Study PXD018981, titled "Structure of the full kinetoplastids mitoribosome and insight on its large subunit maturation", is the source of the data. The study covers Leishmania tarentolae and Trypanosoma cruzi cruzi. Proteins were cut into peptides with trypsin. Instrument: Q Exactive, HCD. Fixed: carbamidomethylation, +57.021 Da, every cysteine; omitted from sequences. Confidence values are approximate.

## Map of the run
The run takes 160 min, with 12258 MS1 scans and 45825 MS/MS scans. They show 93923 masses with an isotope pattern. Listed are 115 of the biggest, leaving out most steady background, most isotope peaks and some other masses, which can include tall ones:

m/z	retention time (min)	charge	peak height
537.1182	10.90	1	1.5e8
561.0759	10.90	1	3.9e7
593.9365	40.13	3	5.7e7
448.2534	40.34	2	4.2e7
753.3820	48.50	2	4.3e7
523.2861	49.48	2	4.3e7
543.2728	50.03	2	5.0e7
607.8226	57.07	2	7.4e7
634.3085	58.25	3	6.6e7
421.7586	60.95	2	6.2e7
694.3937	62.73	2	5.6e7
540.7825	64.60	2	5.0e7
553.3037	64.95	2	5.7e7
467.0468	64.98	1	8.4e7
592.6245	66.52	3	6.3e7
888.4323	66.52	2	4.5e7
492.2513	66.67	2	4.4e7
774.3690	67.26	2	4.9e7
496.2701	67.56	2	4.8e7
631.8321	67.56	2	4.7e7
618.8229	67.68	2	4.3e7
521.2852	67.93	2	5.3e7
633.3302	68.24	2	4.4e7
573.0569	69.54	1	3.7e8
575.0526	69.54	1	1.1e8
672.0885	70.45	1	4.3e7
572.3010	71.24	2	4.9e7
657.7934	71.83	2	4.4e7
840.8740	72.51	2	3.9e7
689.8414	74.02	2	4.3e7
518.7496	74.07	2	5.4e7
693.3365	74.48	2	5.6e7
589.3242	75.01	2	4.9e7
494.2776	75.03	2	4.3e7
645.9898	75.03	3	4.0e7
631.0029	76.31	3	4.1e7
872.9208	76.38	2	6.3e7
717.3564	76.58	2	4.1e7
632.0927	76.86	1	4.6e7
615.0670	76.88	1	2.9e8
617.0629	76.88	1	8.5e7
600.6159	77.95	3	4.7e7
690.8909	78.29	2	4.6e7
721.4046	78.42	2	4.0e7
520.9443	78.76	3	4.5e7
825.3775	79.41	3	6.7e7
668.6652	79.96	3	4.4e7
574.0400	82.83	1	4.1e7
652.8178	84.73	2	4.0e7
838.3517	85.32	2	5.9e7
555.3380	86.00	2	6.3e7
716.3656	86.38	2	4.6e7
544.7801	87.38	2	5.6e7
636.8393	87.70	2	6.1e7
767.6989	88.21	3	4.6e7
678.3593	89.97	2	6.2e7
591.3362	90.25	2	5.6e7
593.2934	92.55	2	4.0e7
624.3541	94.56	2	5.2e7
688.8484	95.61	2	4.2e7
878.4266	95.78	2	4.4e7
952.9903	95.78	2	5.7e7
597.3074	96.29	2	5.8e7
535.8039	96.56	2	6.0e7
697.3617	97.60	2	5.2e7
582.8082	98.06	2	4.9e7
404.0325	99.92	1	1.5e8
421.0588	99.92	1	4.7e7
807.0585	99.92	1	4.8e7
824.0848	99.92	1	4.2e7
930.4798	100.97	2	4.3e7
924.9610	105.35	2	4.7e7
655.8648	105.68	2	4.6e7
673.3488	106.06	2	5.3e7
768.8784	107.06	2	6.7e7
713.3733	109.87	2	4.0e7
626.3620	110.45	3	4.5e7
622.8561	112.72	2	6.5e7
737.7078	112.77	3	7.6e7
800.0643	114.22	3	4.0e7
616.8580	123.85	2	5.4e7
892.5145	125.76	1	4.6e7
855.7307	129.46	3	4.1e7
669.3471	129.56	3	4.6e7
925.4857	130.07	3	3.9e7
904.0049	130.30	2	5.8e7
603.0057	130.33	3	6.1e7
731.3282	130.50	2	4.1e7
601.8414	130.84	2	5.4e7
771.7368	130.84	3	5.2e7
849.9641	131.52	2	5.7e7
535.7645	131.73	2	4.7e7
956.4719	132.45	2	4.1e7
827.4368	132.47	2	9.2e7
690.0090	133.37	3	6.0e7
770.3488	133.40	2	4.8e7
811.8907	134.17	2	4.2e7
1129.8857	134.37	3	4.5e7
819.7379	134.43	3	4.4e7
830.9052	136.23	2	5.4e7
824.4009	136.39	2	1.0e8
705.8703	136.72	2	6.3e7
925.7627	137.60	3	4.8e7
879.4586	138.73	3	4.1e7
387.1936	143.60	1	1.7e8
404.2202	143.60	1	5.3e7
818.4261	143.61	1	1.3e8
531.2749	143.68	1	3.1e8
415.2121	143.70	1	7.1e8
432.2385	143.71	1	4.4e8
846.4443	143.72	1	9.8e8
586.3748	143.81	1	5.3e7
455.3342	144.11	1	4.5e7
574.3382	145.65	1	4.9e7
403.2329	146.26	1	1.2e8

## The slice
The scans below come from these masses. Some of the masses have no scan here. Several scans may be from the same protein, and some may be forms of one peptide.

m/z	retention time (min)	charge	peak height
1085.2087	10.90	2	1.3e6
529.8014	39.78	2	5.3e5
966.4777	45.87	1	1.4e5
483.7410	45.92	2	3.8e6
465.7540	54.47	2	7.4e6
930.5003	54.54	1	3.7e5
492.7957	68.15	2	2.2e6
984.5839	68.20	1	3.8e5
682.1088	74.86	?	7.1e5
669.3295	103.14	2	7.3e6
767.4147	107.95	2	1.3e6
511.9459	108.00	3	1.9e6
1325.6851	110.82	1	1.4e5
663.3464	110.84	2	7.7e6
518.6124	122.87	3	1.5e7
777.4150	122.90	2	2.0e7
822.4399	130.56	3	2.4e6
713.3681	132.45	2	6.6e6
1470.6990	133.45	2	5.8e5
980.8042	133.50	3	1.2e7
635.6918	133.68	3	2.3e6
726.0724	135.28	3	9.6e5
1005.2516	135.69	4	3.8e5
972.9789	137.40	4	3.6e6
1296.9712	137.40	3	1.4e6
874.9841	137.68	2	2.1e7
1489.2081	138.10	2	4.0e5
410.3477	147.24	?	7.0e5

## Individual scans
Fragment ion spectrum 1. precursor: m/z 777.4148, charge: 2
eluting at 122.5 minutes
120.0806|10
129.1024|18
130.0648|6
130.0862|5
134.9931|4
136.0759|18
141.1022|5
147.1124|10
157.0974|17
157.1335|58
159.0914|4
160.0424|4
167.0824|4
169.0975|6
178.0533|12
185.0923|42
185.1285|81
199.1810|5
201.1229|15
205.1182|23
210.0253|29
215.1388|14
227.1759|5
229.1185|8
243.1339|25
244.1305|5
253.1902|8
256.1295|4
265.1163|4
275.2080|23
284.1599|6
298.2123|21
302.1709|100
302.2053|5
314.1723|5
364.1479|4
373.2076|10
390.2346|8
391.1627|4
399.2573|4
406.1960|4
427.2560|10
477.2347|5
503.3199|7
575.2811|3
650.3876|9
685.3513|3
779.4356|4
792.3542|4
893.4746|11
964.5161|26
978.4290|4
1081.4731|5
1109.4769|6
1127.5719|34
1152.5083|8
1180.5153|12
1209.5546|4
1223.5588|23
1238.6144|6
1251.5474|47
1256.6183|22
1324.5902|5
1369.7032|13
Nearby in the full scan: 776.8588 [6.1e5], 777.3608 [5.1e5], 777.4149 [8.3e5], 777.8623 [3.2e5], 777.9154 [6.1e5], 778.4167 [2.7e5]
Putative IDs:
  ALLEYANEFLDKK, 99%
Protein: Uncharacterized protein (LtaPh_2409100, A0A640KI98)
Labelled peaks: 147.1124 y1 +K; 275.2080 y2 +K; 390.2346 y3 +D; 503.3199 y4 +L; 650.3876 y5 +F; 779.4356 y6 +E; 893.4746 y7 +N; 964.5161 y8 +A; 1127.5719 y9 +Y; 1256.6183 y10 +E; 1369.7032 y11 +L; 685.3513 y11^2; 185.1285 b2 +AL; 298.2123 b3 +L; 427.2560 b4 +E; 129.1024 y1-H2O; 130.0862 y1-NH3; 373.2076 y3-NH3; 1238.6144 y10-H2O; 157.1335 a2; 399.2573 a4; 199.1810 int. LL-CO; 215.1388 int. LE-CO; 227.1759 int. LL; 243.1339 int. LE; 244.1305 int. DK; 364.1479 int. EYA; 391.1627 int. NEF; 406.1960 int. LEY; 477.2347 int. LEYA; 120.0806 immonium F; 136.0759 immonium Y
Apparently also in the isolation window: VEDYERWMAAPSV (2+, m/z 776.86): 205.1182 y2; 229.1185 b2; 302.1709 y3; 792.3542 b6; 978.4290 b7; 1109.4769 b8; 1180.5153 b9; 1251.5474 b10

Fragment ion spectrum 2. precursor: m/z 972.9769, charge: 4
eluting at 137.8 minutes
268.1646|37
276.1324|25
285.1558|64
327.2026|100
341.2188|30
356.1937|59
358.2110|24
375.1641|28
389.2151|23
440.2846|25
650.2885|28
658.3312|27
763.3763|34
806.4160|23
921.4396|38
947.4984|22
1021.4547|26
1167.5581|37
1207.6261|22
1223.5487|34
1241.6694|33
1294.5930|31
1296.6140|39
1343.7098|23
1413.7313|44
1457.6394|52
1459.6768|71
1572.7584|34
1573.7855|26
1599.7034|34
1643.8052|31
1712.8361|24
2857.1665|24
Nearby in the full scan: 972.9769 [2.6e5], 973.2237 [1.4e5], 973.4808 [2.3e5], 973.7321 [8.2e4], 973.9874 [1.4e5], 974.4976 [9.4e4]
Putative IDs:
  ATLNADGLRESLTAPNYFQILAAYADESAYHYNPK with an M+1 precursor, 50%
  ATLNADGLRESLTAPN[+0.9840]YFQILAAYADESAYHYNPK, 5%
  another sequence or form, 45%
Either deamidation, or the instrument picked a heavier isotope.
Protein: Uncharacterized protein (LtaPh_2409100, A0A640KI98), if the peptide is right
Labelled peaks (first sequence): 358.2110 y3 +NPK; 658.3312 y5 +HY; 1223.5487 y10; 1294.5930 y11 +A; 1457.6394 y12 +Y; 1599.7034 y14 +AA; 1241.6694 b12; 1413.7313 b14 +TA; 268.1646 b3-H2O; 1207.6261 b23-NH3^2; 763.3763 int. PNYFQI

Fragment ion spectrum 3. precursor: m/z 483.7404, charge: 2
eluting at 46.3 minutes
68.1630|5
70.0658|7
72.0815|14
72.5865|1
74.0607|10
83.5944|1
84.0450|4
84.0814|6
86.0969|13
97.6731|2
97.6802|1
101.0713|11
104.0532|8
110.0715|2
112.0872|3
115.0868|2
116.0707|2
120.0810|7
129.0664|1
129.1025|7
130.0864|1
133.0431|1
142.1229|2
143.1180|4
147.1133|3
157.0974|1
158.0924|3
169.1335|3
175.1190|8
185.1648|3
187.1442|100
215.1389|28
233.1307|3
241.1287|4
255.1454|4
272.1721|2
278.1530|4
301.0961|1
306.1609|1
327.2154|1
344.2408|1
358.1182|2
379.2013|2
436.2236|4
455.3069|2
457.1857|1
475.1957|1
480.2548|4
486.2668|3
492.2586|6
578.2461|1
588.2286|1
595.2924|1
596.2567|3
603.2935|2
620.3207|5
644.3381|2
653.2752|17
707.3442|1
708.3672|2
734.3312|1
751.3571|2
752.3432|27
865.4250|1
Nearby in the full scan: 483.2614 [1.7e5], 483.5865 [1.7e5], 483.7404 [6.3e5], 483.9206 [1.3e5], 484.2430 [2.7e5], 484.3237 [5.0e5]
Putative IDs:
  TLVGCGTMK, 99%
Protein: Uncharacterized protein (LtaPh_2409100, A0A640KI98)
Labelled peaks: 147.1133 y1 +K; 278.1530 y2 +M; 379.2013 y3 +T; 436.2236 y4 +G; 596.2567 y5 +C; 653.2752 y6 +G; 752.3432 y7 +V; 865.4250 y8 +L; 215.1389 b2 +TL; 129.1025 y1-H2O; 130.0864 y1-NH3; 578.2461 y5-H2O; 734.3312 y7-H2O; 74.0607 a1; 187.1442 a2; 157.0974 int. VG; 72.0815 immonium V; 84.0814 immonium K-NH3; 86.0969 immonium L/I; 104.0532 immonium M; 133.0431 immonium C(cam)

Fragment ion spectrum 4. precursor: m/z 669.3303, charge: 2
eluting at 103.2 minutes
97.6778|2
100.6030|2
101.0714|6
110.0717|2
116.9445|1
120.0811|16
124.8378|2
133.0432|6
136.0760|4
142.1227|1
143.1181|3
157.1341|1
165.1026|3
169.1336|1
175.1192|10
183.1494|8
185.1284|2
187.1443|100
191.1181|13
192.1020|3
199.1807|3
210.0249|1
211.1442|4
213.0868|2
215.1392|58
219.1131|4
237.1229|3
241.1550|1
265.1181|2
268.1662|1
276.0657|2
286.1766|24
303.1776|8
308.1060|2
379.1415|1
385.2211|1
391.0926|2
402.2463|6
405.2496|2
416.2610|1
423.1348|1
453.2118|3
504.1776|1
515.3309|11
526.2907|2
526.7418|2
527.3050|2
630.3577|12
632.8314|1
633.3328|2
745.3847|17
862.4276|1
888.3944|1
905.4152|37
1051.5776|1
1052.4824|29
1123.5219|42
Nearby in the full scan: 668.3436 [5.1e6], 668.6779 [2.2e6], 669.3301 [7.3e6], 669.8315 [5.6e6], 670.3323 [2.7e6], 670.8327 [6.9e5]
Putative IDs:
  TLAFCDDLVQR, 99%
Protein: Uncharacterized protein (LtaPh_2409100, A0A640KI98)
Labelled peaks: 175.1192 y1 +R; 303.1776 y2 +Q; 402.2463 y3 +V; 515.3309 y4 +L; 630.3577 y5 +D; 745.3847 y6 +D; 905.4152 y7 +C; 453.2118 y7^2; 1052.4824 y8 +F; 526.7418 y8^2; 1123.5219 y9 +A; 215.1392 b2 +TL; 286.1766 b3 +A; 385.2211 y3-NH3; 888.3944 y7-NH3; 268.1662 b3-H2O; 187.1443 a2; 157.1341 int. LA-CO; 185.1284 int. LA; 191.1181 int. AF-CO; 219.1131 int. AF; 276.0657 int. CD; 308.1060 int. FC; 379.1415 int. AFC; 391.0926 int. CDD; 423.1348 int. FCD; 504.1776 int. CDDL; 101.0714 immonium Q; 120.0811 immonium F; 133.0432 immonium C(cam)

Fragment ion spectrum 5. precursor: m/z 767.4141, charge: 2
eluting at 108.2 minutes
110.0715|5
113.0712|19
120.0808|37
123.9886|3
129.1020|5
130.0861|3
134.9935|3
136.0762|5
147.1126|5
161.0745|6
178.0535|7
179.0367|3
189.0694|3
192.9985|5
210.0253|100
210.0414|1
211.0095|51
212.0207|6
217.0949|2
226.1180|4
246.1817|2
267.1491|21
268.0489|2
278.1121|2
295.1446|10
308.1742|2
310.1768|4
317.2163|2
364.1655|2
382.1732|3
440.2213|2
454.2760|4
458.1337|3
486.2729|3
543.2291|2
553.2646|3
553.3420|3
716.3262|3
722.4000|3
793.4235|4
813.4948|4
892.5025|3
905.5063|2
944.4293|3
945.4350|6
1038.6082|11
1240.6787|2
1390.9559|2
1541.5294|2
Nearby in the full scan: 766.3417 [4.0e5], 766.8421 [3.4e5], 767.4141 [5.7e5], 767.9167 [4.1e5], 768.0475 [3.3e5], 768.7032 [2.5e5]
Putative IDs:
  FFSNPQFLVHAVK, 99%
Protein: Uncharacterized protein (LtaPh_2409100, A0A640KI98)
Labelled peaks: 147.1126 y1 +K; 246.1817 y2 +V; 317.2163 y3 +A; 454.2760 y4 +H; 553.3420 y5 +V; 813.4948 y7 +FL; 1038.6082 y9 +PQ; 295.1446 b2 +FF; 382.1732 b3 +S; 129.1020 y1-H2O; 130.0861 y1-NH3; 364.1655 b3-H2O; 267.1491 a2; 486.2729 int. PQFL; 722.4000 int. PQFLVH; 110.0715 immonium H; 120.0808 immonium F

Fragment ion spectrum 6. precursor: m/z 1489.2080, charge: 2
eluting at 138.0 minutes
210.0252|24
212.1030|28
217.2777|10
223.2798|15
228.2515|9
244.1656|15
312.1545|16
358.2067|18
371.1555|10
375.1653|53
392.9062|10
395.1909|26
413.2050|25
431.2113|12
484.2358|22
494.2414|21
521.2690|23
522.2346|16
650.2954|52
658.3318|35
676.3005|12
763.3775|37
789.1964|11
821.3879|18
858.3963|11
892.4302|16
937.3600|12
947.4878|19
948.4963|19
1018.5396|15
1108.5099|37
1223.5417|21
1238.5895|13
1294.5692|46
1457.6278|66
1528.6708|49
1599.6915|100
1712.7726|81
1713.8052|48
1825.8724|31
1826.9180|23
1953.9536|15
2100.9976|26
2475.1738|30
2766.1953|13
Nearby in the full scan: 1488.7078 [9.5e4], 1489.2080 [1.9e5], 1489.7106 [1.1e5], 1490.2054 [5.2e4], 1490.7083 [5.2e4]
Putative IDs:
  ESLTAPNYFQILAAYADESAYHYNPK with an M+1 precursor, 99%
Protein: Uncharacterized protein (LtaPh_2409100, A0A640KI98)
Labelled peaks: 244.1656 y2 +PK; 358.2067 y3 +N; 521.2690 y4 +Y; 658.3318 y5 +H; 821.3879 y6 +Y; 892.4302 y7 +A; 1108.5099 y9 +ES; 1223.5417 y10 +D; 1294.5692 y11 +A; 1457.6278 y12 +Y; 1528.6708 y13 +A; 1599.6915 y14 +A; 1712.7726 y15 +L; 1825.8724 y16 +I; 1953.9536 y17 +Q; 2100.9976 y18 +F; 2475.1738 y21 +PNY; 431.2113 b4; 312.1545 b3-H2O; 413.2050 b4-H2O; 484.2358 b5-H2O; 858.3963 b8-H2O; 212.1030 int. PN; 375.1653 int. PNY; 522.2346 int. PNYF; 650.2954 int. PNYFQ; 763.3775 int. PNYFQI

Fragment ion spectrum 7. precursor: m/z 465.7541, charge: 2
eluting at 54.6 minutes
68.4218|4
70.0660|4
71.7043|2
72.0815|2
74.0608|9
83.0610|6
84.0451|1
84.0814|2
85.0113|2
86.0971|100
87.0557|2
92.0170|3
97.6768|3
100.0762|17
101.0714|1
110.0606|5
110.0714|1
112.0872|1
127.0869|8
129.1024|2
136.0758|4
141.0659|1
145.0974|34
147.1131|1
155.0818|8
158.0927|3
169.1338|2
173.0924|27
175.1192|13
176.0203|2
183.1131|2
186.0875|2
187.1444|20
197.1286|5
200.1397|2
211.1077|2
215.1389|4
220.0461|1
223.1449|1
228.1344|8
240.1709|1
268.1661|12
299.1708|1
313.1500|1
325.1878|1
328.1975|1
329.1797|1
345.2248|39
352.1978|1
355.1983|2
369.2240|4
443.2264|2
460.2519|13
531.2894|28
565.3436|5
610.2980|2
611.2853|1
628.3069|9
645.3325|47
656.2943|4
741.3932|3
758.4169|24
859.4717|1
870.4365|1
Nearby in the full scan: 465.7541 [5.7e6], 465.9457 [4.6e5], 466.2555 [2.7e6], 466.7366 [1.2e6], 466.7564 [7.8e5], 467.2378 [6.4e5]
Putative IDs:
  ATLNADGLR, 99%
Protein: Uncharacterized protein (LtaPh_2409100, A0A640KI98)
Labelled peaks: 175.1192 y1 +R; 345.2248 y3 +GL; 460.2519 y4 +D; 531.2894 y5 +A; 645.3325 y6 +N; 758.4169 y7 +L; 859.4717 y8 +T; 173.0924 b2 +AT; 158.0927 y1-NH3; 328.1975 y3-NH3; 443.2264 y4-NH3; 628.3069 y6-NH3; 741.3932 y7-NH3; 155.0818 b2-H2O; 268.1661 b3-H2O; 145.0974 a2; 186.0875 int. NA; 187.1444 int. TL-CO; 197.1286 int. TL-H2O; 200.1397 int. LN-CO; 215.1389 int. TL; 228.1344 int. LN; 299.1708 int. LNA; 329.1797 int. TLN; 74.0608 immonium T; 86.0971 immonium L/I; 87.0557 immonium N; 112.0872 immonium R-NH3

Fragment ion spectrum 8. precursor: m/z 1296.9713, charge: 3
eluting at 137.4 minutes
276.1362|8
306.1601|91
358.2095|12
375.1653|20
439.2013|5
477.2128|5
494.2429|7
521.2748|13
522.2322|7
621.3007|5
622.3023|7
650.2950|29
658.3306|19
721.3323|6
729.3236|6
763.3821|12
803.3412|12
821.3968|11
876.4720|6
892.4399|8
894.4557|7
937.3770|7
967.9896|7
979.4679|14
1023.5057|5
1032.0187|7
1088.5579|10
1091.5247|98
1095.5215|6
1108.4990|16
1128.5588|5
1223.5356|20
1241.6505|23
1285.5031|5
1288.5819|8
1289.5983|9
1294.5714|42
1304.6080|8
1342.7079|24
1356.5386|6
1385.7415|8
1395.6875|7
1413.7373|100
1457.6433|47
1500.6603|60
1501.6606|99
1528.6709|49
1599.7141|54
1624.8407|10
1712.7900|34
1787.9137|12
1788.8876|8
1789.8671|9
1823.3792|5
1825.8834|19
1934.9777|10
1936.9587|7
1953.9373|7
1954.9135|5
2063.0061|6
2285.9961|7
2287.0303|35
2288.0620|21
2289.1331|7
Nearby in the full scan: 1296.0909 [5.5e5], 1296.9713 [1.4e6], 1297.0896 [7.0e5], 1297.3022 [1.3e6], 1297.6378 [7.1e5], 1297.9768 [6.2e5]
Putative IDs:
  ATLNADGLRESLTAPNYFQILAAYADESAYHYNPK with an M+1 precursor, 99%
Protein: Uncharacterized protein (LtaPh_2409100, A0A640KI98)
Labelled peaks: 358.2095 y3 +NPK; 521.2748 y4 +Y; 658.3306 y5 +H; 821.3968 y6 +Y; 892.4399 y7 +A; 979.4679 y8 +S; 1108.4990 y9 +E; 1223.5356 y10 +D; 1294.5714 y11 +A; 1457.6433 y12 +Y; 729.3236 y12^2; 1528.6709 y13 +A; 1599.7141 y14 +A; 1712.7900 y15 +L; 1825.8834 y16 +I; 1953.9373 y17 +Q; 1128.5588 b11; 1241.6505 b12 +L; 1342.7079 b13 +T; 1413.7373 b14 +A; 1624.8407 b16 +PN; 1787.9137 b17 +Y; 894.4557 b17^2; 1934.9777 b18 +F; 967.9896 b18^2; 2063.0061 b19 +Q; 1032.0187 b19^2; 1088.5579 b20^2 +I; 1385.7415 a14; 276.1362 int. FQ; 375.1653 int. PNY; 439.2013 int. YFQ; 650.2950 int. PNYFQ; 763.3821 int. PNYFQI

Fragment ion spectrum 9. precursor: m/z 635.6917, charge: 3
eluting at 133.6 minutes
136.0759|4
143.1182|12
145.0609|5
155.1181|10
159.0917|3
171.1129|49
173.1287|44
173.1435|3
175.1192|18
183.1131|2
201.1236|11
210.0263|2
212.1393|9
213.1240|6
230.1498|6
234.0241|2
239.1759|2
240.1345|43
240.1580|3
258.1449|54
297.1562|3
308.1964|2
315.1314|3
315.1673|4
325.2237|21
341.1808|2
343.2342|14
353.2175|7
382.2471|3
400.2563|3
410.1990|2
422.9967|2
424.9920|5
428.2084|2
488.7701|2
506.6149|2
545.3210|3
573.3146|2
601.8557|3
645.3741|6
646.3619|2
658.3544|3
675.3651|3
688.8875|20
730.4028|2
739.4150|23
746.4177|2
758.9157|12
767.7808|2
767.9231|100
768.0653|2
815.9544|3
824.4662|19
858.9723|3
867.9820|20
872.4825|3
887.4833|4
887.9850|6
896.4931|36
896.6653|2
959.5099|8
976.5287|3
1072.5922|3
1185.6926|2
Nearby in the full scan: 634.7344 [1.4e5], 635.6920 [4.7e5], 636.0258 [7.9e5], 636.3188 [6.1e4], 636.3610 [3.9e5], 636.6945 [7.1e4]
Putative IDs:
  LGSLGTSSLLSTLLCARR, 99%
Protein: Uncharacterized protein (LtaPh_2409100, A0A640KI98)
Labelled peaks: 175.1192 y1 +R; 976.5287 y8; 488.7701 y8^2; 601.8557 y10^2 +LL; 645.3741 y11^2 +S; 688.8875 y12^2 +S; 739.4150 y13^2 +T; 767.9231 y14^2 +G; 824.4662 y15^2 +L; 867.9820 y16^2 +S; 896.4931 y17^2 +G; 171.1129 b2 +LG; 258.1449 b3 +S; 872.4825 y7-NH3; 959.5099 y8-NH3; 1072.5922 y9-NH3; 730.4028 y13-H2O^2; 758.9157 y14-H2O^2; 815.9544 y15-NH3^2; 858.9723 y16-H2O^2; 887.4833 y17-H2O^2; 887.9850 y17-NH3^2; 240.1345 b3-H2O; 353.2175 b4-H2O; 143.1182 a2; 230.1498 a3; 145.0609 int. GS; 173.1287 int. SL-CO; 183.1131 int. SL-H2O; 201.1236 int. SL; 315.1673 int. GSLG

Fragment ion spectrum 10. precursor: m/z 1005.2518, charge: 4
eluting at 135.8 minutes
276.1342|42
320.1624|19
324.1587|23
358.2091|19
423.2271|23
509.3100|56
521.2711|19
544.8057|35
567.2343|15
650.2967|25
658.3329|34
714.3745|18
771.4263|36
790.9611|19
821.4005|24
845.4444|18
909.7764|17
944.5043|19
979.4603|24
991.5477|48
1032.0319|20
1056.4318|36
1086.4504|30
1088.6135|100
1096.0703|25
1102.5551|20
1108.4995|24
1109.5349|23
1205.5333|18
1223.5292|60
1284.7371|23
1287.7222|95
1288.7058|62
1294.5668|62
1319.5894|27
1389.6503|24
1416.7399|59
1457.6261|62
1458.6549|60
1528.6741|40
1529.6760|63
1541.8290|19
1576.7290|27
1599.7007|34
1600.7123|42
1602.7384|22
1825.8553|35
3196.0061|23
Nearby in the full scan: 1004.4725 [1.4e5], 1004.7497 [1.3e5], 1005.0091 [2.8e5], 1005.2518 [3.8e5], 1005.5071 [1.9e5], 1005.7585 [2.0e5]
Putative IDs:
  KATLNADGLRESLTAPNYFQILAAYADESAYHYNPK with an M+2 precursor, 90%
Protein: Uncharacterized protein (LtaPh_2409100, A0A640KI98)
Labelled peaks: 358.2091 y3 +NPK; 521.2711 y4 +Y; 658.3329 y5 +H; 821.4005 y6 +Y; 979.4603 y8 +SA; 1108.4995 y9 +E; 1223.5292 y10 +D; 1294.5668 y11 +A; 1457.6261 y12 +Y; 1528.6741 y13 +A; 1599.7007 y14 +A; 1825.8553 y16 +IL; 714.3745 b7; 1541.8290 b15; 771.4263 b15^2; 1032.0319 b19^2; 1096.0703 b20^2 +Q; 1205.5333 y10-H2O; 650.2967 int. PNYFQ; 1529.6760 y13 iso1; 1600.7123 y14 iso1

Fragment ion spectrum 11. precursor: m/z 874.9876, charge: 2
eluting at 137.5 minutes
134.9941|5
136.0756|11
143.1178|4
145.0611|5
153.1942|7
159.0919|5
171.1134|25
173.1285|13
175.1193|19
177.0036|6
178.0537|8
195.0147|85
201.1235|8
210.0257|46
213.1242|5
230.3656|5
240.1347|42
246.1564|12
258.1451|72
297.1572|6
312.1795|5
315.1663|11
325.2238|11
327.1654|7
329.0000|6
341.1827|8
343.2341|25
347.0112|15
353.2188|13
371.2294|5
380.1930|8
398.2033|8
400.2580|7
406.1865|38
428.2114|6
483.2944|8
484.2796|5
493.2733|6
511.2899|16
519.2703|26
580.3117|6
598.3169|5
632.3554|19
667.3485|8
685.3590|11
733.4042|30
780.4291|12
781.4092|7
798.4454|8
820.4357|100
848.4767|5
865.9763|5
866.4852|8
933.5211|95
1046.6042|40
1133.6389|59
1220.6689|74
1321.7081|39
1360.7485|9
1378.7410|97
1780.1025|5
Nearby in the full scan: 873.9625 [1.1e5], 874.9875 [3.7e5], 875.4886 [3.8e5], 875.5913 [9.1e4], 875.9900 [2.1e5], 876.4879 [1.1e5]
Relative to scan 9, the neutral mass is about 156.09 Da lighter. The peaks in common include scan 9's b2, b3 and y1. Shifted by that mass: that scan's y8 to 820.4357 (y7 here).
Putative IDs:
  LGSLGTSSLLSTLLCAR, 90%
Protein: Uncharacterized protein (LtaPh_2409100, A0A640KI98)
Labelled peaks: 175.1193 y1 +R; 246.1564 y2 +A; 406.1865 y3 +C; 519.2703 y4 +L; 632.3554 y5 +L; 733.4042 y6 +T; 820.4357 y7 +S; 933.5211 y8 +L; 1046.6042 y9 +L; 1133.6389 y10 +S; 1220.6689 y11 +S; 1321.7081 y12 +T; 1378.7410 y13 +G; 171.1134 b2 +LG; 258.1451 b3 +S; 371.2294 b4 +L; 240.1347 b3-H2O; 353.2188 b4-H2O; 511.2899 b6-H2O; 598.3169 b7-H2O; 685.3590 b8-H2O; 143.1178 a2; 343.2341 a4; 865.9763 parent-H2O^2; 145.0611 int. GS; 173.1285 int. SL-CO; 201.1235 int. SL; 315.1663 int. GSLG; 866.4852 parent-H2O^2 iso1

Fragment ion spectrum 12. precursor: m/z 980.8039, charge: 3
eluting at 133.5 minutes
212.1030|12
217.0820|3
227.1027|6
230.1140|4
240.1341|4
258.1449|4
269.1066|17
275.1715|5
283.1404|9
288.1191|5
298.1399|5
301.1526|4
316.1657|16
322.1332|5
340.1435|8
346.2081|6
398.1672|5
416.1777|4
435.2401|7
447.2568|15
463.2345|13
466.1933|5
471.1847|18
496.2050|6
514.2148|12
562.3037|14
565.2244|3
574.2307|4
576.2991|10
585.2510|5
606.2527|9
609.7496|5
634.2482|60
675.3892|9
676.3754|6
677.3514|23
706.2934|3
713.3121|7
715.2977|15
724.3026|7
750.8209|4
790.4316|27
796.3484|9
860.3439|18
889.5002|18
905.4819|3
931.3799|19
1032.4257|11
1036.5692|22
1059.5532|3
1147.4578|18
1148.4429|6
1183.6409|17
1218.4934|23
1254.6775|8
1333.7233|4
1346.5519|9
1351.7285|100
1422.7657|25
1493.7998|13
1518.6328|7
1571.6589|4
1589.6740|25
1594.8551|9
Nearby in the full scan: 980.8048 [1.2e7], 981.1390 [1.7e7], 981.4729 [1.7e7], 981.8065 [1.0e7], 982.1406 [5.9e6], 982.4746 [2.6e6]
Putative IDs:
  HMAMYPEATDAQTAAPAFFVLTETAQK, 99%
Protein: Uncharacterized protein (LtaPh_2409100, A0A640KI98)
Labelled peaks: 275.1715 y2 +QK; 346.2081 y3 +A; 447.2568 y4 +T; 576.2991 y5 +E; 677.3514 y6 +T; 790.4316 y7 +L; 889.5002 y8 +V; 1036.5692 y9 +F; 1183.6409 y10 +F; 1254.6775 y11 +A; 1351.7285 y12 +P; 1422.7657 y13 +A; 1493.7998 y14 +A; 1594.8551 y15 +T; 269.1066 b2 +HM; 340.1435 b3 +A; 471.1847 b4 +M; 634.2482 b5 +Y; 860.3439 b7 +PE; 931.3799 b8 +A; 466.1933 b8^2; 1032.4257 b9 +T; 1147.4578 b10 +D; 574.2307 b10^2; 1218.4934 b11 +A; 609.7496 b11^2; 1346.5519 b12 +Q; 724.3026 b13^2 +T; 1518.6328 b14 +A; 1589.6740 b15 +A; 258.1449 y2-NH3; 1333.7233 y12-H2O; 322.1332 b3-H2O; 565.2244 b10-H2O^2; 715.2977 b13-H2O^2; 750.8209 b14-H2O^2; 1571.6589 b15-H2O; 606.2527 a5; 212.1030 int. QT-H2O; 217.0820 int. TD; 227.1027 int. PE; 230.1140 int. QT; 240.1341 int. AAP; 283.1404 int. AQT-H2O; 288.1191 int. ATD; 298.1399 int. PEA; 301.1526 int. AQT; 316.1657 int. PAF; 416.1777 int. TDAQ; 463.2345 int. PAFF; 514.2148 int. PEATD; 562.3037 int. PAFFV; 585.2510 int. PEATDA; 675.3892 int. PAFFVL

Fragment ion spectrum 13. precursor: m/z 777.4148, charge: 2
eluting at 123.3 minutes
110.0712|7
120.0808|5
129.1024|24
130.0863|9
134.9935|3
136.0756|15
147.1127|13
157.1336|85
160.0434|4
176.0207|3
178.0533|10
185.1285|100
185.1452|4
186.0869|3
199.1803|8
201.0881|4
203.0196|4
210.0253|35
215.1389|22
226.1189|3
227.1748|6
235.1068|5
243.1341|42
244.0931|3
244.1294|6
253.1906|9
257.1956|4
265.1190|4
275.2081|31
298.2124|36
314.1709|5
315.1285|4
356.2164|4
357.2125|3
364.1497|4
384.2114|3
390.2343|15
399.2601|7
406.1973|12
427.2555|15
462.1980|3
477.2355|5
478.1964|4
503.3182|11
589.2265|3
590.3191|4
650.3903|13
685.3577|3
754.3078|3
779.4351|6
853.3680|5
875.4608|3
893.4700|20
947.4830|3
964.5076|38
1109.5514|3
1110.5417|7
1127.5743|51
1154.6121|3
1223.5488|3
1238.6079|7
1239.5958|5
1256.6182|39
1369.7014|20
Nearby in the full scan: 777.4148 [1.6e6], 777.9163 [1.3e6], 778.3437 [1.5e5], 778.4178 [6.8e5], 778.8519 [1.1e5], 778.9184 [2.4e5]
The same precursor as scan 1. The peaks in common include scan 1's y5, y6, y7, y8, y9, y10, y11 and y11^2.
Putative IDs:
  ALLEYANEFLDKK, 99%
Protein: Uncharacterized protein (LtaPh_2409100, A0A640KI98)
Labelled peaks: 147.1127 y1 +K; 275.2081 y2 +K; 390.2343 y3 +D; 503.3182 y4 +L; 650.3903 y5 +F; 779.4351 y6 +E; 893.4700 y7 +N; 964.5076 y8 +A; 1127.5743 y9 +Y; 1256.6182 y10 +E; 1369.7014 y11 +L; 685.3577 y11^2; 185.1285 b2 +AL; 298.2124 b3 +L; 427.2555 b4 +E; 590.3191 b5 +Y; 129.1024 y1-H2O; 130.0863 y1-NH3; 257.1956 y2-H2O; 875.4608 y7-H2O; 947.4830 y8-NH3; 1110.5417 y9-NH3; 1238.6079 y10-H2O; 1239.5958 y10-NH3; 157.1336 a2; 399.2601 a4; 186.0869 int. AN; 199.1803 int. LL-CO; 215.1389 int. LE-CO; 227.1748 int. LL; 235.1068 int. YA; 243.1341 int. LE; 244.0931 int. NE; 244.1294 int. DK; 315.1285 int. ANE; 356.2164 int. LLE; 357.2125 int. LDK; 364.1497 int. EYA; 406.1973 int. LEY; 462.1980 int. ANEF; 477.2355 int. LEYA; 478.1964 int. EYAN; 120.0808 immonium F; 136.0756 immonium Y

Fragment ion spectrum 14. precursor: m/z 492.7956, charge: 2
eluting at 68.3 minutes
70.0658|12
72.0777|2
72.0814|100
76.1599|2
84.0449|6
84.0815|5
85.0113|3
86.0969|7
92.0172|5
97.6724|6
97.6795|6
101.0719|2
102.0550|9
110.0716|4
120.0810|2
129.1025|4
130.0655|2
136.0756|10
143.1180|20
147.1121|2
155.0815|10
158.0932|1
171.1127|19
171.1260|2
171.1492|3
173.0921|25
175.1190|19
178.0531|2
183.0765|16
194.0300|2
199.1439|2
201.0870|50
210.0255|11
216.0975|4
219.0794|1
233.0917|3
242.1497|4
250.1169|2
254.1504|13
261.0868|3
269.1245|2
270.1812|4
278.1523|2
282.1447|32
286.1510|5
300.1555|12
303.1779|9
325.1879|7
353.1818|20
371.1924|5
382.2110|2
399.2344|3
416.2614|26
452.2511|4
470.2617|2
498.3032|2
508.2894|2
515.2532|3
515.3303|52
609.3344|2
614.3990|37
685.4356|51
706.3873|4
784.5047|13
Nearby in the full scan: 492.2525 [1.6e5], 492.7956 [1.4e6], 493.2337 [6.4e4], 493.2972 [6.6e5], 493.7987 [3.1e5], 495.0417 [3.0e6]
Putative IDs:
  EAVAVVLQR, 99%
Protein: Uncharacterized protein (LtaPh_2409100, A0A640KI98)
Labelled peaks: 175.1190 y1 +R; 303.1779 y2 +Q; 416.2614 y3 +L; 515.3303 y4 +V; 614.3990 y5 +V; 685.4356 y6 +A; 784.5047 y7 +V; 201.0870 b2 +EA; 300.1555 b3 +V; 371.1924 b4 +A; 470.2617 b5 +V; 158.0932 y1-NH3; 286.1510 y2-NH3; 399.2344 y3-NH3; 498.3032 y4-NH3; 183.0765 b2-H2O; 282.1447 b3-H2O; 353.1818 b4-H2O; 452.2511 b5-H2O; 102.0550 a1; 173.0921 a2; 143.1180 int. AV-CO; 171.1127 int. AV; 171.1492 int. VV-CO; 199.1439 int. VV; 242.1497 int. LQ; 270.1812 int. VAV; 72.0814 immonium V; 84.0449 immonium E-H2O; 86.0969 immonium L/I; 101.0719 immonium Q

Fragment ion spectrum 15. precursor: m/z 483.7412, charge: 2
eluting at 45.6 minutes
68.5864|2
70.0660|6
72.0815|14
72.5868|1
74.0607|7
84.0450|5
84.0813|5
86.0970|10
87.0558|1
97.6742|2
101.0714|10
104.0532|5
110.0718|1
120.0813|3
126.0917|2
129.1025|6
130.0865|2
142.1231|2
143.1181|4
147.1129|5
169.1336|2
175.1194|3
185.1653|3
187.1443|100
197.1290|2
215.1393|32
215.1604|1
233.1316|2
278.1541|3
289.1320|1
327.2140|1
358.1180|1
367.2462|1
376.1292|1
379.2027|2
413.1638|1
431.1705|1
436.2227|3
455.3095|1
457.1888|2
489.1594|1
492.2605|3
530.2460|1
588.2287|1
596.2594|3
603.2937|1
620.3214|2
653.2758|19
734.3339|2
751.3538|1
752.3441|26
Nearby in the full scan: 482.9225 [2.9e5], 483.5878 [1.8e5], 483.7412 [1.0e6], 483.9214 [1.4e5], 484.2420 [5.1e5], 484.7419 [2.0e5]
The same precursor as scan 3. The peaks in common include scan 3's b2, y1, y2, y3, y4, y5, y6 and y7.
Putative IDs:
  TLVGCGTMK, 99%
Protein: Uncharacterized protein (LtaPh_2409100, A0A640KI98)
Labelled peaks: 147.1129 y1 +K; 278.1541 y2 +M; 379.2027 y3 +T; 436.2227 y4 +G; 596.2594 y5 +C; 653.2758 y6 +G; 752.3441 y7 +V; 215.1393 b2 +TL; 129.1025 y1-H2O; 130.0865 y1-NH3; 734.3339 y7-H2O; 197.1290 b2-H2O; 74.0607 a1; 187.1443 a2; 376.1292 int. GCGT; 72.0815 immonium V; 84.0813 immonium K-NH3; 86.0970 immonium L/I; 104.0532 immonium M

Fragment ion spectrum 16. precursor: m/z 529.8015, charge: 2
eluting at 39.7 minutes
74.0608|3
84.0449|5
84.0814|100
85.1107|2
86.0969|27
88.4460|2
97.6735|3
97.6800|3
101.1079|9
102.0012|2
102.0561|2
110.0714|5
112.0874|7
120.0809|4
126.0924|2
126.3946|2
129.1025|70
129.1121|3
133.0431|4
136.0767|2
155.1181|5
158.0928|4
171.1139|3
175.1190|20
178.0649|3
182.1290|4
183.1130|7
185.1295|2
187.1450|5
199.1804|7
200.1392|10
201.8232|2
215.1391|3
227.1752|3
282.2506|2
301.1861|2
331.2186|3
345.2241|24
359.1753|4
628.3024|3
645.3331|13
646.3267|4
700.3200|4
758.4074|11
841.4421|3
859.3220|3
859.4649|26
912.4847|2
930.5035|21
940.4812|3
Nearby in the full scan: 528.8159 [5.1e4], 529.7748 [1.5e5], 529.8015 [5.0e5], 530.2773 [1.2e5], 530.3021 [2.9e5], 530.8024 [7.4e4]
Compared with scan 7, the neutral mass is about 128.09 Da heavier. Shared peaks include scan 7's y1, y3, y6, y7 and y8. Shifted by that mass: scan 7's b2 to 301.1861 (b3 here).
Putative IDs:
  KATLNADGLR, 99%
Protein: Uncharacterized protein (LtaPh_2409100, A0A640KI98)
Labelled peaks: 175.1190 y1 +R; 345.2241 y3 +GL; 645.3331 y6 +NAD; 758.4074 y7 +L; 859.4649 y8 +T; 930.5035 y9 +A; 200.1392 b2 +KA; 301.1861 b3 +T; 158.0928 y1-NH3; 628.3024 y6-NH3; 841.4421 y8-H2O; 912.4847 y9-H2O; 182.1290 b2-H2O; 183.1130 b2-NH3; 101.1079 a1; 171.1139 int. GL; 187.1450 int. TL-CO; 215.1391 int. TL; 74.0608 immonium T; 84.0814 immonium K-NH3; 86.0969 immonium L/I; 112.0874 immonium R-NH3; 129.1121 immonium R

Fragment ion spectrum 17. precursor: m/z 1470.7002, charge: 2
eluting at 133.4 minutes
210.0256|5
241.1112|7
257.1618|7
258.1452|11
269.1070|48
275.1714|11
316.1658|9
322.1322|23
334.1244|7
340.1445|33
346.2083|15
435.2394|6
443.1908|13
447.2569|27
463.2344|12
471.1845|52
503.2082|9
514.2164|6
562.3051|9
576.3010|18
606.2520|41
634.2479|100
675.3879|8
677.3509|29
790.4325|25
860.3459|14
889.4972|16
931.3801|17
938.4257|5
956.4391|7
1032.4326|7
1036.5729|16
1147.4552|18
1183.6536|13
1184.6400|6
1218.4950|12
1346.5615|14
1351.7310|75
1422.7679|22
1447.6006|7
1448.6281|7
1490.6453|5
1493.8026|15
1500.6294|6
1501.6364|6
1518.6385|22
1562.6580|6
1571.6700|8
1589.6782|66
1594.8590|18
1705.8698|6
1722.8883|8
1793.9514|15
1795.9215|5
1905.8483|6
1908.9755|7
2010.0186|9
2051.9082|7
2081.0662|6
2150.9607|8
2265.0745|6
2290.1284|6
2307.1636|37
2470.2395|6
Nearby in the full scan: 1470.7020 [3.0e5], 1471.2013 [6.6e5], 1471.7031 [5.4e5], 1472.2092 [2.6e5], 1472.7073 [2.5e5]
The same neutral mass as scan 12, in a different charge state and at about the same time. Recurring here: scan 12's y7, y8, y9, y10, y12, y13, y14 and y15.
Putative IDs:
  HMAMYPEATDAQTAAPAFFVLTETAQK, 99%
Protein: Uncharacterized protein (LtaPh_2409100, A0A640KI98)
Labelled peaks: 275.1714 y2 +QK; 346.2083 y3 +A; 447.2569 y4 +T; 576.3010 y5 +E; 677.3509 y6 +T; 790.4325 y7 +L; 889.4972 y8 +V; 1036.5729 y9 +F; 1183.6536 y10 +F; 1351.7310 y12 +PA; 1422.7679 y13 +A; 1493.8026 y14 +A; 1594.8590 y15 +T; 1722.8883 y16 +Q; 1793.9514 y17 +A; 1908.9755 y18 +D; 2010.0186 y19 +T; 2081.0662 y20 +A; 2307.1636 y22 +PE; 2470.2395 y23 +Y; 269.1070 b2 +HM; 340.1445 b3 +A; 471.1845 b4 +M; 634.2479 b5 +Y; 860.3459 b7 +PE; 931.3801 b8 +A; 1032.4326 b9 +T; 1147.4552 b10 +D; 1218.4950 b11 +A; 1346.5615 b12 +Q; 1447.6006 b13 +T; 1518.6385 b14 +A; 1589.6782 b15 +A; 2051.9082 b19; 2150.9607 b20 +V; 257.1618 y2-H2O; 258.1452 y2-NH3; 1705.8698 y16-NH3; 2290.1284 y22-NH3; 322.1322 b3-H2O; 1500.6294 b14-H2O; 1571.6700 b15-H2O; 241.1112 a2; 443.1908 a4; 606.2520 a5; 1490.6453 a14; 316.1658 int. PAF; 334.1244 int. MAM; 463.2344 int. PAFF; 514.2164 int. PEATD; 562.3051 int. PAFFV; 675.3879 int. PAFFVL; 1501.6364 b14-H2O iso1

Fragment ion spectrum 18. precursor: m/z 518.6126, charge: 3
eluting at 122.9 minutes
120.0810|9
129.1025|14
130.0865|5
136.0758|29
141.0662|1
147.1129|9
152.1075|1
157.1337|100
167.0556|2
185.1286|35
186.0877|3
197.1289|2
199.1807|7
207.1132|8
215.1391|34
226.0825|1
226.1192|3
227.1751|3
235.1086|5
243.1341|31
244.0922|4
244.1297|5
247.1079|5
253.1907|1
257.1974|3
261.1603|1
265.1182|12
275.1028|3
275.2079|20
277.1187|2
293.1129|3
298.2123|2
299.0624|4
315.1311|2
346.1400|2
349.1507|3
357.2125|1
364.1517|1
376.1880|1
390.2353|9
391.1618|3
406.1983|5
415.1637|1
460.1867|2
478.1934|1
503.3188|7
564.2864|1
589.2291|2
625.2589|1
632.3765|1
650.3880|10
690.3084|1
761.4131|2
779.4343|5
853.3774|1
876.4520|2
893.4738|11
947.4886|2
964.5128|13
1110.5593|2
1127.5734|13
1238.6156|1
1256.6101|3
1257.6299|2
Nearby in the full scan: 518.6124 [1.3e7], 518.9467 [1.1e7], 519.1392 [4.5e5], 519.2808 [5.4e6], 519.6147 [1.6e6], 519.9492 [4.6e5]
The same neutral mass as scan 1, at another charge and at about the same time. Recurring here: that scan's y3, y4, y5, y6, y7, y8, y9 and y10.
Putative IDs:
  ALLEYANEFLDKK, 99%
Protein: Uncharacterized protein (LtaPh_2409100, A0A640KI98)
Labelled peaks: 147.1129 y1 +K; 275.2079 y2 +K; 390.2353 y3 +D; 503.3188 y4 +L; 650.3880 y5 +F; 779.4343 y6 +E; 893.4738 y7 +N; 964.5128 y8 +A; 1127.5734 y9 +Y; 564.2864 y9^2; 1256.6101 y10 +E; 185.1286 b2 +AL; 298.2123 b3 +L; 129.1025 y1-H2O; 130.0865 y1-NH3; 257.1974 y2-H2O; 632.3765 y5-H2O; 761.4131 y6-H2O; 876.4520 y7-NH3; 947.4886 y8-NH3; 1238.6156 y10-H2O; 157.1337 a2; 186.0877 int. AN; 199.1807 int. LL-CO; 207.1132 int. YA-CO; 215.1391 int. LE-CO; 226.0825 int. NE-H2O; 227.1751 int. LL; 235.1086 int. YA; 243.1341 int. LE; 244.0922 int. NE; 244.1297 int. DK; 261.1603 int. FL; 265.1182 int. EY-CO; 275.1028 int. EY-H2O; 277.1187 int. EF; 293.1129 int. EY; 315.1311 int. ANE; 346.1400 int. EYA-H2O; 349.1507 int. YAN; 357.2125 int. LDK; 364.1517 int. EYA; 376.1880 int. FLD; 391.1618 int. NEF; 406.1983 int. LEY; 478.1934 int. EYAN; 120.0810 immonium F; 136.0758 immonium Y

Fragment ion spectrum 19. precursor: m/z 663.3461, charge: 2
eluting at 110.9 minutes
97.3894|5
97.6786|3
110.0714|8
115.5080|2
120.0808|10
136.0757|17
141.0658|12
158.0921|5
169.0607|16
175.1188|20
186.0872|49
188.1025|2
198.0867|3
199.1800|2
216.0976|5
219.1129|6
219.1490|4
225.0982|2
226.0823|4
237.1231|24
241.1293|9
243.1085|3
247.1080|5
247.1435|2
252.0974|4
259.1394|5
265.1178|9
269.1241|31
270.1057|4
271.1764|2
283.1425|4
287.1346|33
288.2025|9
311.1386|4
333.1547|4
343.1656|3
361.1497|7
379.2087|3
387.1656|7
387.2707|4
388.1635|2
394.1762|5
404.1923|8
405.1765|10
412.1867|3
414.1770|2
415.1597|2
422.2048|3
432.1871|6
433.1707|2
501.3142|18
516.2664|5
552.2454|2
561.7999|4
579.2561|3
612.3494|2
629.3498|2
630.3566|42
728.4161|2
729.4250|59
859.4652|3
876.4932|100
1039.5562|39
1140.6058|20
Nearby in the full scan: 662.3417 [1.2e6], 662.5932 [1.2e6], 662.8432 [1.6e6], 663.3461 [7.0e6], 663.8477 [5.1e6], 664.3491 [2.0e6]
Putative IDs:
  ANTYFVENVLR, 99%
Protein: Uncharacterized protein (LtaPh_2409100, A0A640KI98)
Labelled peaks: 175.1188 y1 +R; 288.2025 y2 +L; 387.2707 y3 +V; 501.3142 y4 +N; 630.3566 y5 +E; 729.4250 y6 +V; 876.4932 y7 +F; 1039.5562 y8 +Y; 1140.6058 y9 +T; 186.0872 b2 +AN; 287.1346 b3 +T; 271.1764 y2-NH3; 612.3494 y5-H2O; 859.4652 y7-NH3; 561.7999 y9-H2O^2; 169.0607 b2-NH3; 269.1241 b3-H2O; 270.1057 b3-NH3; 432.1871 b4-H2O; 433.1707 b4-NH3; 579.2561 b5-H2O; 158.0921 a2; 259.1394 a3; 188.1025 int. NT-CO; 198.0867 int. NT-H2O; 216.0976 int. NT; 219.1490 int. FV-CO; 237.1231 int. TY-CO; 247.1080 int. TY-H2O; 247.1435 int. FV; 265.1178 int. TY; 283.1425 int. YF-CO; 311.1386 int. YF; 394.1762 int. TYF-H2O; 412.1867 int. TYF; 120.0808 immonium F; 136.0757 immonium Y

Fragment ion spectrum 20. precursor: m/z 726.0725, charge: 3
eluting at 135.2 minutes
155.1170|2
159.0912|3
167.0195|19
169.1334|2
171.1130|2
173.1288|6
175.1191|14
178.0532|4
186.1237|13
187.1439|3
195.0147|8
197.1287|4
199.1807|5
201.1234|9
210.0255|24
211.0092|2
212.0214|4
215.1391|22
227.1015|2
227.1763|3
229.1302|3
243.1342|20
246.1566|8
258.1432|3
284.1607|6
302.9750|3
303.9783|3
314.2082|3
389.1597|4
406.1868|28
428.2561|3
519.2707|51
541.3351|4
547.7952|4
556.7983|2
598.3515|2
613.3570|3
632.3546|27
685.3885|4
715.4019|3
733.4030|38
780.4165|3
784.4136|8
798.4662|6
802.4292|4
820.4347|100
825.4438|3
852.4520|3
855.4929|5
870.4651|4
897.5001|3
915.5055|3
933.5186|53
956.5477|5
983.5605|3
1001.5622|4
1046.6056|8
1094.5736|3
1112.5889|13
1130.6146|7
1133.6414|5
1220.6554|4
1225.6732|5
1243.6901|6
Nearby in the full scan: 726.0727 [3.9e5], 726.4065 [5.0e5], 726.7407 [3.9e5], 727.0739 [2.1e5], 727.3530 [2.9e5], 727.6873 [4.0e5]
Against scan 11, the neutral mass is about 427.24 Da heavier. The peaks in common include that scan's y3, y4, y5, y6, y7, y8, y9 and y10. Shifted by that mass: that scan's b2 to 598.3515 (b6 here), b3 to 685.3885 (b7 here), b4 to 798.4662 (b8 here).
Putative IDs:
  LEGKLGSLGTSSLLSTLLCAR, 99%
Protein: Uncharacterized protein (LtaPh_2409100, A0A640KI98)
Labelled peaks: 175.1191 y1 +R; 246.1566 y2 +A; 406.1868 y3 +C; 519.2707 y4 +L; 632.3546 y5 +L; 733.4030 y6 +T; 820.4347 y7 +S; 933.5186 y8 +L; 1046.6056 y9 +L; 1133.6414 y10 +S; 243.1342 b2 +LE; 541.3351 b5 +GKL; 598.3515 b6 +G; 685.3885 b7 +S; 798.4662 b8 +L; 855.4929 b9 +G; 956.5477 b10 +T; 1130.6146 b12 +SS; 1243.6901 b13 +L; 229.1302 y2-NH3; 389.1597 y3-NH3; 802.4292 y7-H2O; 915.5055 y8-H2O; 1112.5889 b12-H2O; 556.7983 b12-H2O^2; 1225.6732 b13-H2O; 215.1391 a2; 171.1130 int. LG; 173.1288 int. SL-CO; 186.1237 int. GK; 199.1807 int. LL-CO; 201.1234 int. SL; 227.1763 int. LL; 258.1432 int. LGS; 314.2082 int. SLL

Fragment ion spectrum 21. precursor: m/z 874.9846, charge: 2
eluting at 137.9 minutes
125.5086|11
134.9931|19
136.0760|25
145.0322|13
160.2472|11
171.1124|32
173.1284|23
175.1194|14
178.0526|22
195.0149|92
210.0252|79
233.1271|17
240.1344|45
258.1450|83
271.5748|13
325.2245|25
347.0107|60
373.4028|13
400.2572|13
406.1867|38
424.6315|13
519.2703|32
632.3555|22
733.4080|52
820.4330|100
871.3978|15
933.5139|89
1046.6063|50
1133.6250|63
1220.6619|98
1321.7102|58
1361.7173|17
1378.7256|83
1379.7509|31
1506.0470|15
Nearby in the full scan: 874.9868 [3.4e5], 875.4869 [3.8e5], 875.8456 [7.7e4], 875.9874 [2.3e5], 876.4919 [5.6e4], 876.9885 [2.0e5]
The same precursor as scan 11 and at about the same time. Recurring here: that scan's y6, y7, y8, y9, y10, y11, y12 and y13.
Putative IDs:
  LGSLGTSSLLSTLLCAR, 99%
Protein: Uncharacterized protein (LtaPh_2409100, A0A640KI98)
Labelled peaks: 175.1194 y1 +R; 406.1867 y3 +CA; 519.2703 y4 +L; 632.3555 y5 +L; 733.4080 y6 +T; 820.4330 y7 +S; 933.5139 y8 +L; 1046.6063 y9 +L; 1133.6250 y10 +S; 1220.6619 y11 +S; 1321.7102 y12 +T; 1378.7256 y13 +G; 171.1124 b2 +LG; 258.1450 b3 +S; 1361.7173 y13-NH3; 240.1344 b3-H2O

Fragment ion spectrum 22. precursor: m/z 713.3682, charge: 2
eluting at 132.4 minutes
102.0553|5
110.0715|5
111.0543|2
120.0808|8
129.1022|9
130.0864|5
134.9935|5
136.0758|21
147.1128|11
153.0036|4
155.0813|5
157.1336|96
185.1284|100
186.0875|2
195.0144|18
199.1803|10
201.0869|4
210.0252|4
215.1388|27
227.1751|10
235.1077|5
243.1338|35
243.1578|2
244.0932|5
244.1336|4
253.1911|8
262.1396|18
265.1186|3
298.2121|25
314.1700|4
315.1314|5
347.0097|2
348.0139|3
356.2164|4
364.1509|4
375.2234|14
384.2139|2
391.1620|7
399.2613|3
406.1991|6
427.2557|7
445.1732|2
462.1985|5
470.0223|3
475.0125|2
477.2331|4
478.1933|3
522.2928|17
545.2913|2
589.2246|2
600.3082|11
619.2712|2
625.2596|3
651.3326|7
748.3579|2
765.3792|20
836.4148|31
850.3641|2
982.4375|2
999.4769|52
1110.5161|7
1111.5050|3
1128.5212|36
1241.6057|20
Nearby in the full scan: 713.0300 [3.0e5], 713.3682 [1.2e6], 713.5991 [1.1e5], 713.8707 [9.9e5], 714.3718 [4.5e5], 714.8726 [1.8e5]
Against scan 1, the neutral mass is about 128.09 Da lighter. Shared peaks include scan 1's b2, b3, b4 and y1. Shifted by that mass: that scan's y3 to 262.1396 (y2 here), y4 to 375.2234 (y3 here), y5 to 522.2928 (y4 here), y6 to 651.3326 (y5 here), y7 to 765.3792 (y6 here).
Putative IDs:
  ALLEYANEFLDK, 99%
Protein: Uncharacterized protein (LtaPh_2409100, A0A640KI98)
Labelled peaks: 147.1128 y1 +K; 262.1396 y2 +D; 375.2234 y3 +L; 522.2928 y4 +F; 651.3326 y5 +E; 765.3792 y6 +N; 836.4148 y7 +A; 999.4769 y8 +Y; 1128.5212 y9 +E; 1241.6057 y10 +L; 185.1284 b2 +AL; 298.2121 b3 +L; 427.2557 b4 +E; 129.1022 y1-H2O; 130.0864 y1-NH3; 748.3579 y6-NH3; 1110.5161 y9-H2O; 157.1336 a2; 399.2613 a4; 186.0875 int. AN; 199.1803 int. LL-CO; 215.1388 int. LE-CO; 227.1751 int. LL; 235.1077 int. YA; 243.1338 int. LE; 244.0932 int. NE; 315.1314 int. ANE; 356.2164 int. LLE; 364.1509 int. EYA; 391.1620 int. NEF; 406.1991 int. LEY; 462.1985 int. ANEF; 477.2331 int. LEYA; 478.1933 int. EYAN; 102.0553 immonium E; 120.0808 immonium F; 136.0758 immonium Y

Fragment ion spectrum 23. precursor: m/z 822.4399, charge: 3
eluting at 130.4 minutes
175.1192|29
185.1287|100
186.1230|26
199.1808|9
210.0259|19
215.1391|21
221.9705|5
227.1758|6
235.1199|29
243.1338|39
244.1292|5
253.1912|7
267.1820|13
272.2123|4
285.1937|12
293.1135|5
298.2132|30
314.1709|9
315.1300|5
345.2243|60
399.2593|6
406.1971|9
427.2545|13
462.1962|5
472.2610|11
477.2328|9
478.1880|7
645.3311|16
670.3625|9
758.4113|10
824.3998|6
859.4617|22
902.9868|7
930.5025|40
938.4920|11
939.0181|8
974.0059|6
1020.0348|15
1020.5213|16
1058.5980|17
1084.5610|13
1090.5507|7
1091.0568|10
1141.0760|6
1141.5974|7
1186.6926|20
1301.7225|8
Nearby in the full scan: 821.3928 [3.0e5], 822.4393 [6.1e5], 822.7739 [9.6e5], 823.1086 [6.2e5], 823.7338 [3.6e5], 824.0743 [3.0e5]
Compared with scan 18, the neutral mass is about 911.48 Da heavier. Shared peaks include that scan's b2 and b3. Shifted by that mass, divided by the ion's charge: that scan's y1 to 1058.5980 (y10 here), y2 to 1186.6926 (y11 here), y3 to 1301.7225 (y12 here), y9^2 to 1020.0348 (y18^2 here).
Putative IDs:
  ALLEYANEFLDKKATLNADGLR, 99%
Protein: Uncharacterized protein (LtaPh_2409100, A0A640KI98)
Labelled peaks: 175.1192 y1 +R; 345.2243 y3 +GL; 645.3311 y6 +NAD; 758.4113 y7 +L; 859.4617 y8 +T; 930.5025 y9 +A; 1058.5980 y10 +K; 1186.6926 y11 +K; 1301.7225 y12 +D; 902.9868 y16^2; 938.4920 y17^2 +A; 1020.0348 y18^2 +Y; 1084.5610 y19^2 +E; 185.1287 b2 +AL; 298.2132 b3 +L; 427.2545 b4 +E; 399.2593 a4; 199.1808 int. LL-CO; 215.1391 int. TL; 227.1758 int. LL; 243.1338 int. LE; 244.1292 int. DK; 293.1135 int. EY; 315.1300 int. ANE; 406.1971 int. LEY; 462.1962 int. ANEF; 477.2328 int. LEYA

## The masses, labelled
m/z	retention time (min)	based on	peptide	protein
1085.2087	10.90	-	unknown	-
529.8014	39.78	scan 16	KATLNADGLR	Uncharacterized protein (A0A640KI98)
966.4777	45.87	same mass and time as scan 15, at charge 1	TLVGCGTMK	Uncharacterized protein (A0A640KI98)
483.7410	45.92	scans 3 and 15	TLVGCGTMK	Uncharacterized protein (A0A640KI98)
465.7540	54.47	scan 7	ATLNADGLR	Uncharacterized protein (A0A640KI98)
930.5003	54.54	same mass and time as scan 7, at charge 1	ATLNADGLR	Uncharacterized protein (A0A640KI98)
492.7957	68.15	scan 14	EAVAVVLQR	Uncharacterized protein (A0A640KI98)
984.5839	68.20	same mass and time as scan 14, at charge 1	EAVAVVLQR	Uncharacterized protein (A0A640KI98)
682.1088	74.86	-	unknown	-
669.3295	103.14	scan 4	TLAFCDDLVQR	Uncharacterized protein (A0A640KI98)
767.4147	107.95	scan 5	FFSNPQFLVHAVK	Uncharacterized protein (A0A640KI98)
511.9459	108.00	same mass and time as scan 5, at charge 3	FFSNPQFLVHAVK	Uncharacterized protein (A0A640KI98)
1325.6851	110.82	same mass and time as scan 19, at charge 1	ANTYFVENVLR	Uncharacterized protein (A0A640KI98)
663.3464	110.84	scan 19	ANTYFVENVLR	Uncharacterized protein (A0A640KI98)
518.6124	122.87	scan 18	ALLEYANEFLDKK	Uncharacterized protein (A0A640KI98)
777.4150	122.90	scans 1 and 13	ALLEYANEFLDKK	Uncharacterized protein (A0A640KI98)
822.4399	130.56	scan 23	ALLEYANEFLDKKATLNADGLR	Uncharacterized protein (A0A640KI98)
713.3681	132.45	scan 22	ALLEYANEFLDK	Uncharacterized protein (A0A640KI98)
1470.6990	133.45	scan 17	HMAMYPEATDAQTAAPAFFVLTETAQK	Uncharacterized protein (A0A640KI98)
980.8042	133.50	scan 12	HMAMYPEATDAQTAAPAFFVLTETAQK	Uncharacterized protein (A0A640KI98)
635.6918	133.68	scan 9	LGSLGTSSLLSTLLCARR	Uncharacterized protein (A0A640KI98)
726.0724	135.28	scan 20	LEGKLGSLGTSSLLSTLLCAR	Uncharacterized protein (A0A640KI98)
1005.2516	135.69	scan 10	KATLNADGLRESLTAPNYFQILAAYADESAYHYNPK with an M+2 precursor	Uncharacterized protein (A0A640KI98)
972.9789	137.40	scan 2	ATLNADGLRESLTAPNYFQILAAYADESAYHYNPK with an M+1 precursor (uncertain)	Uncharacterized protein (A0A640KI98), if the peptide is right
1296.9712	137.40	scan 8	ATLNADGLRESLTAPNYFQILAAYADESAYHYNPK with an M+1 precursor	Uncharacterized protein (A0A640KI98)
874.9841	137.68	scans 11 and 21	LGSLGTSSLLSTLLCAR	Uncharacterized protein (A0A640KI98)
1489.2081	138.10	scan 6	ESLTAPNYFQILAAYADESAYHYNPK with an M+1 precursor	Uncharacterized protein (A0A640KI98)
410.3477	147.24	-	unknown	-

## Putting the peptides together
- Scans 1, 3, 4, 5, 6, 7, 8, 9, 10, 11, 12, 13, 14, 15, 16, 17, 18, 19, 20, 21, 22 and 23: 17 peptides of Uncharacterized protein (LtaPh_2409100, A0A640KI98). These scans cover residues 382-441, 446-467, 476-523 and 568-587 of its 811 residues. Scan 2 may belong here too.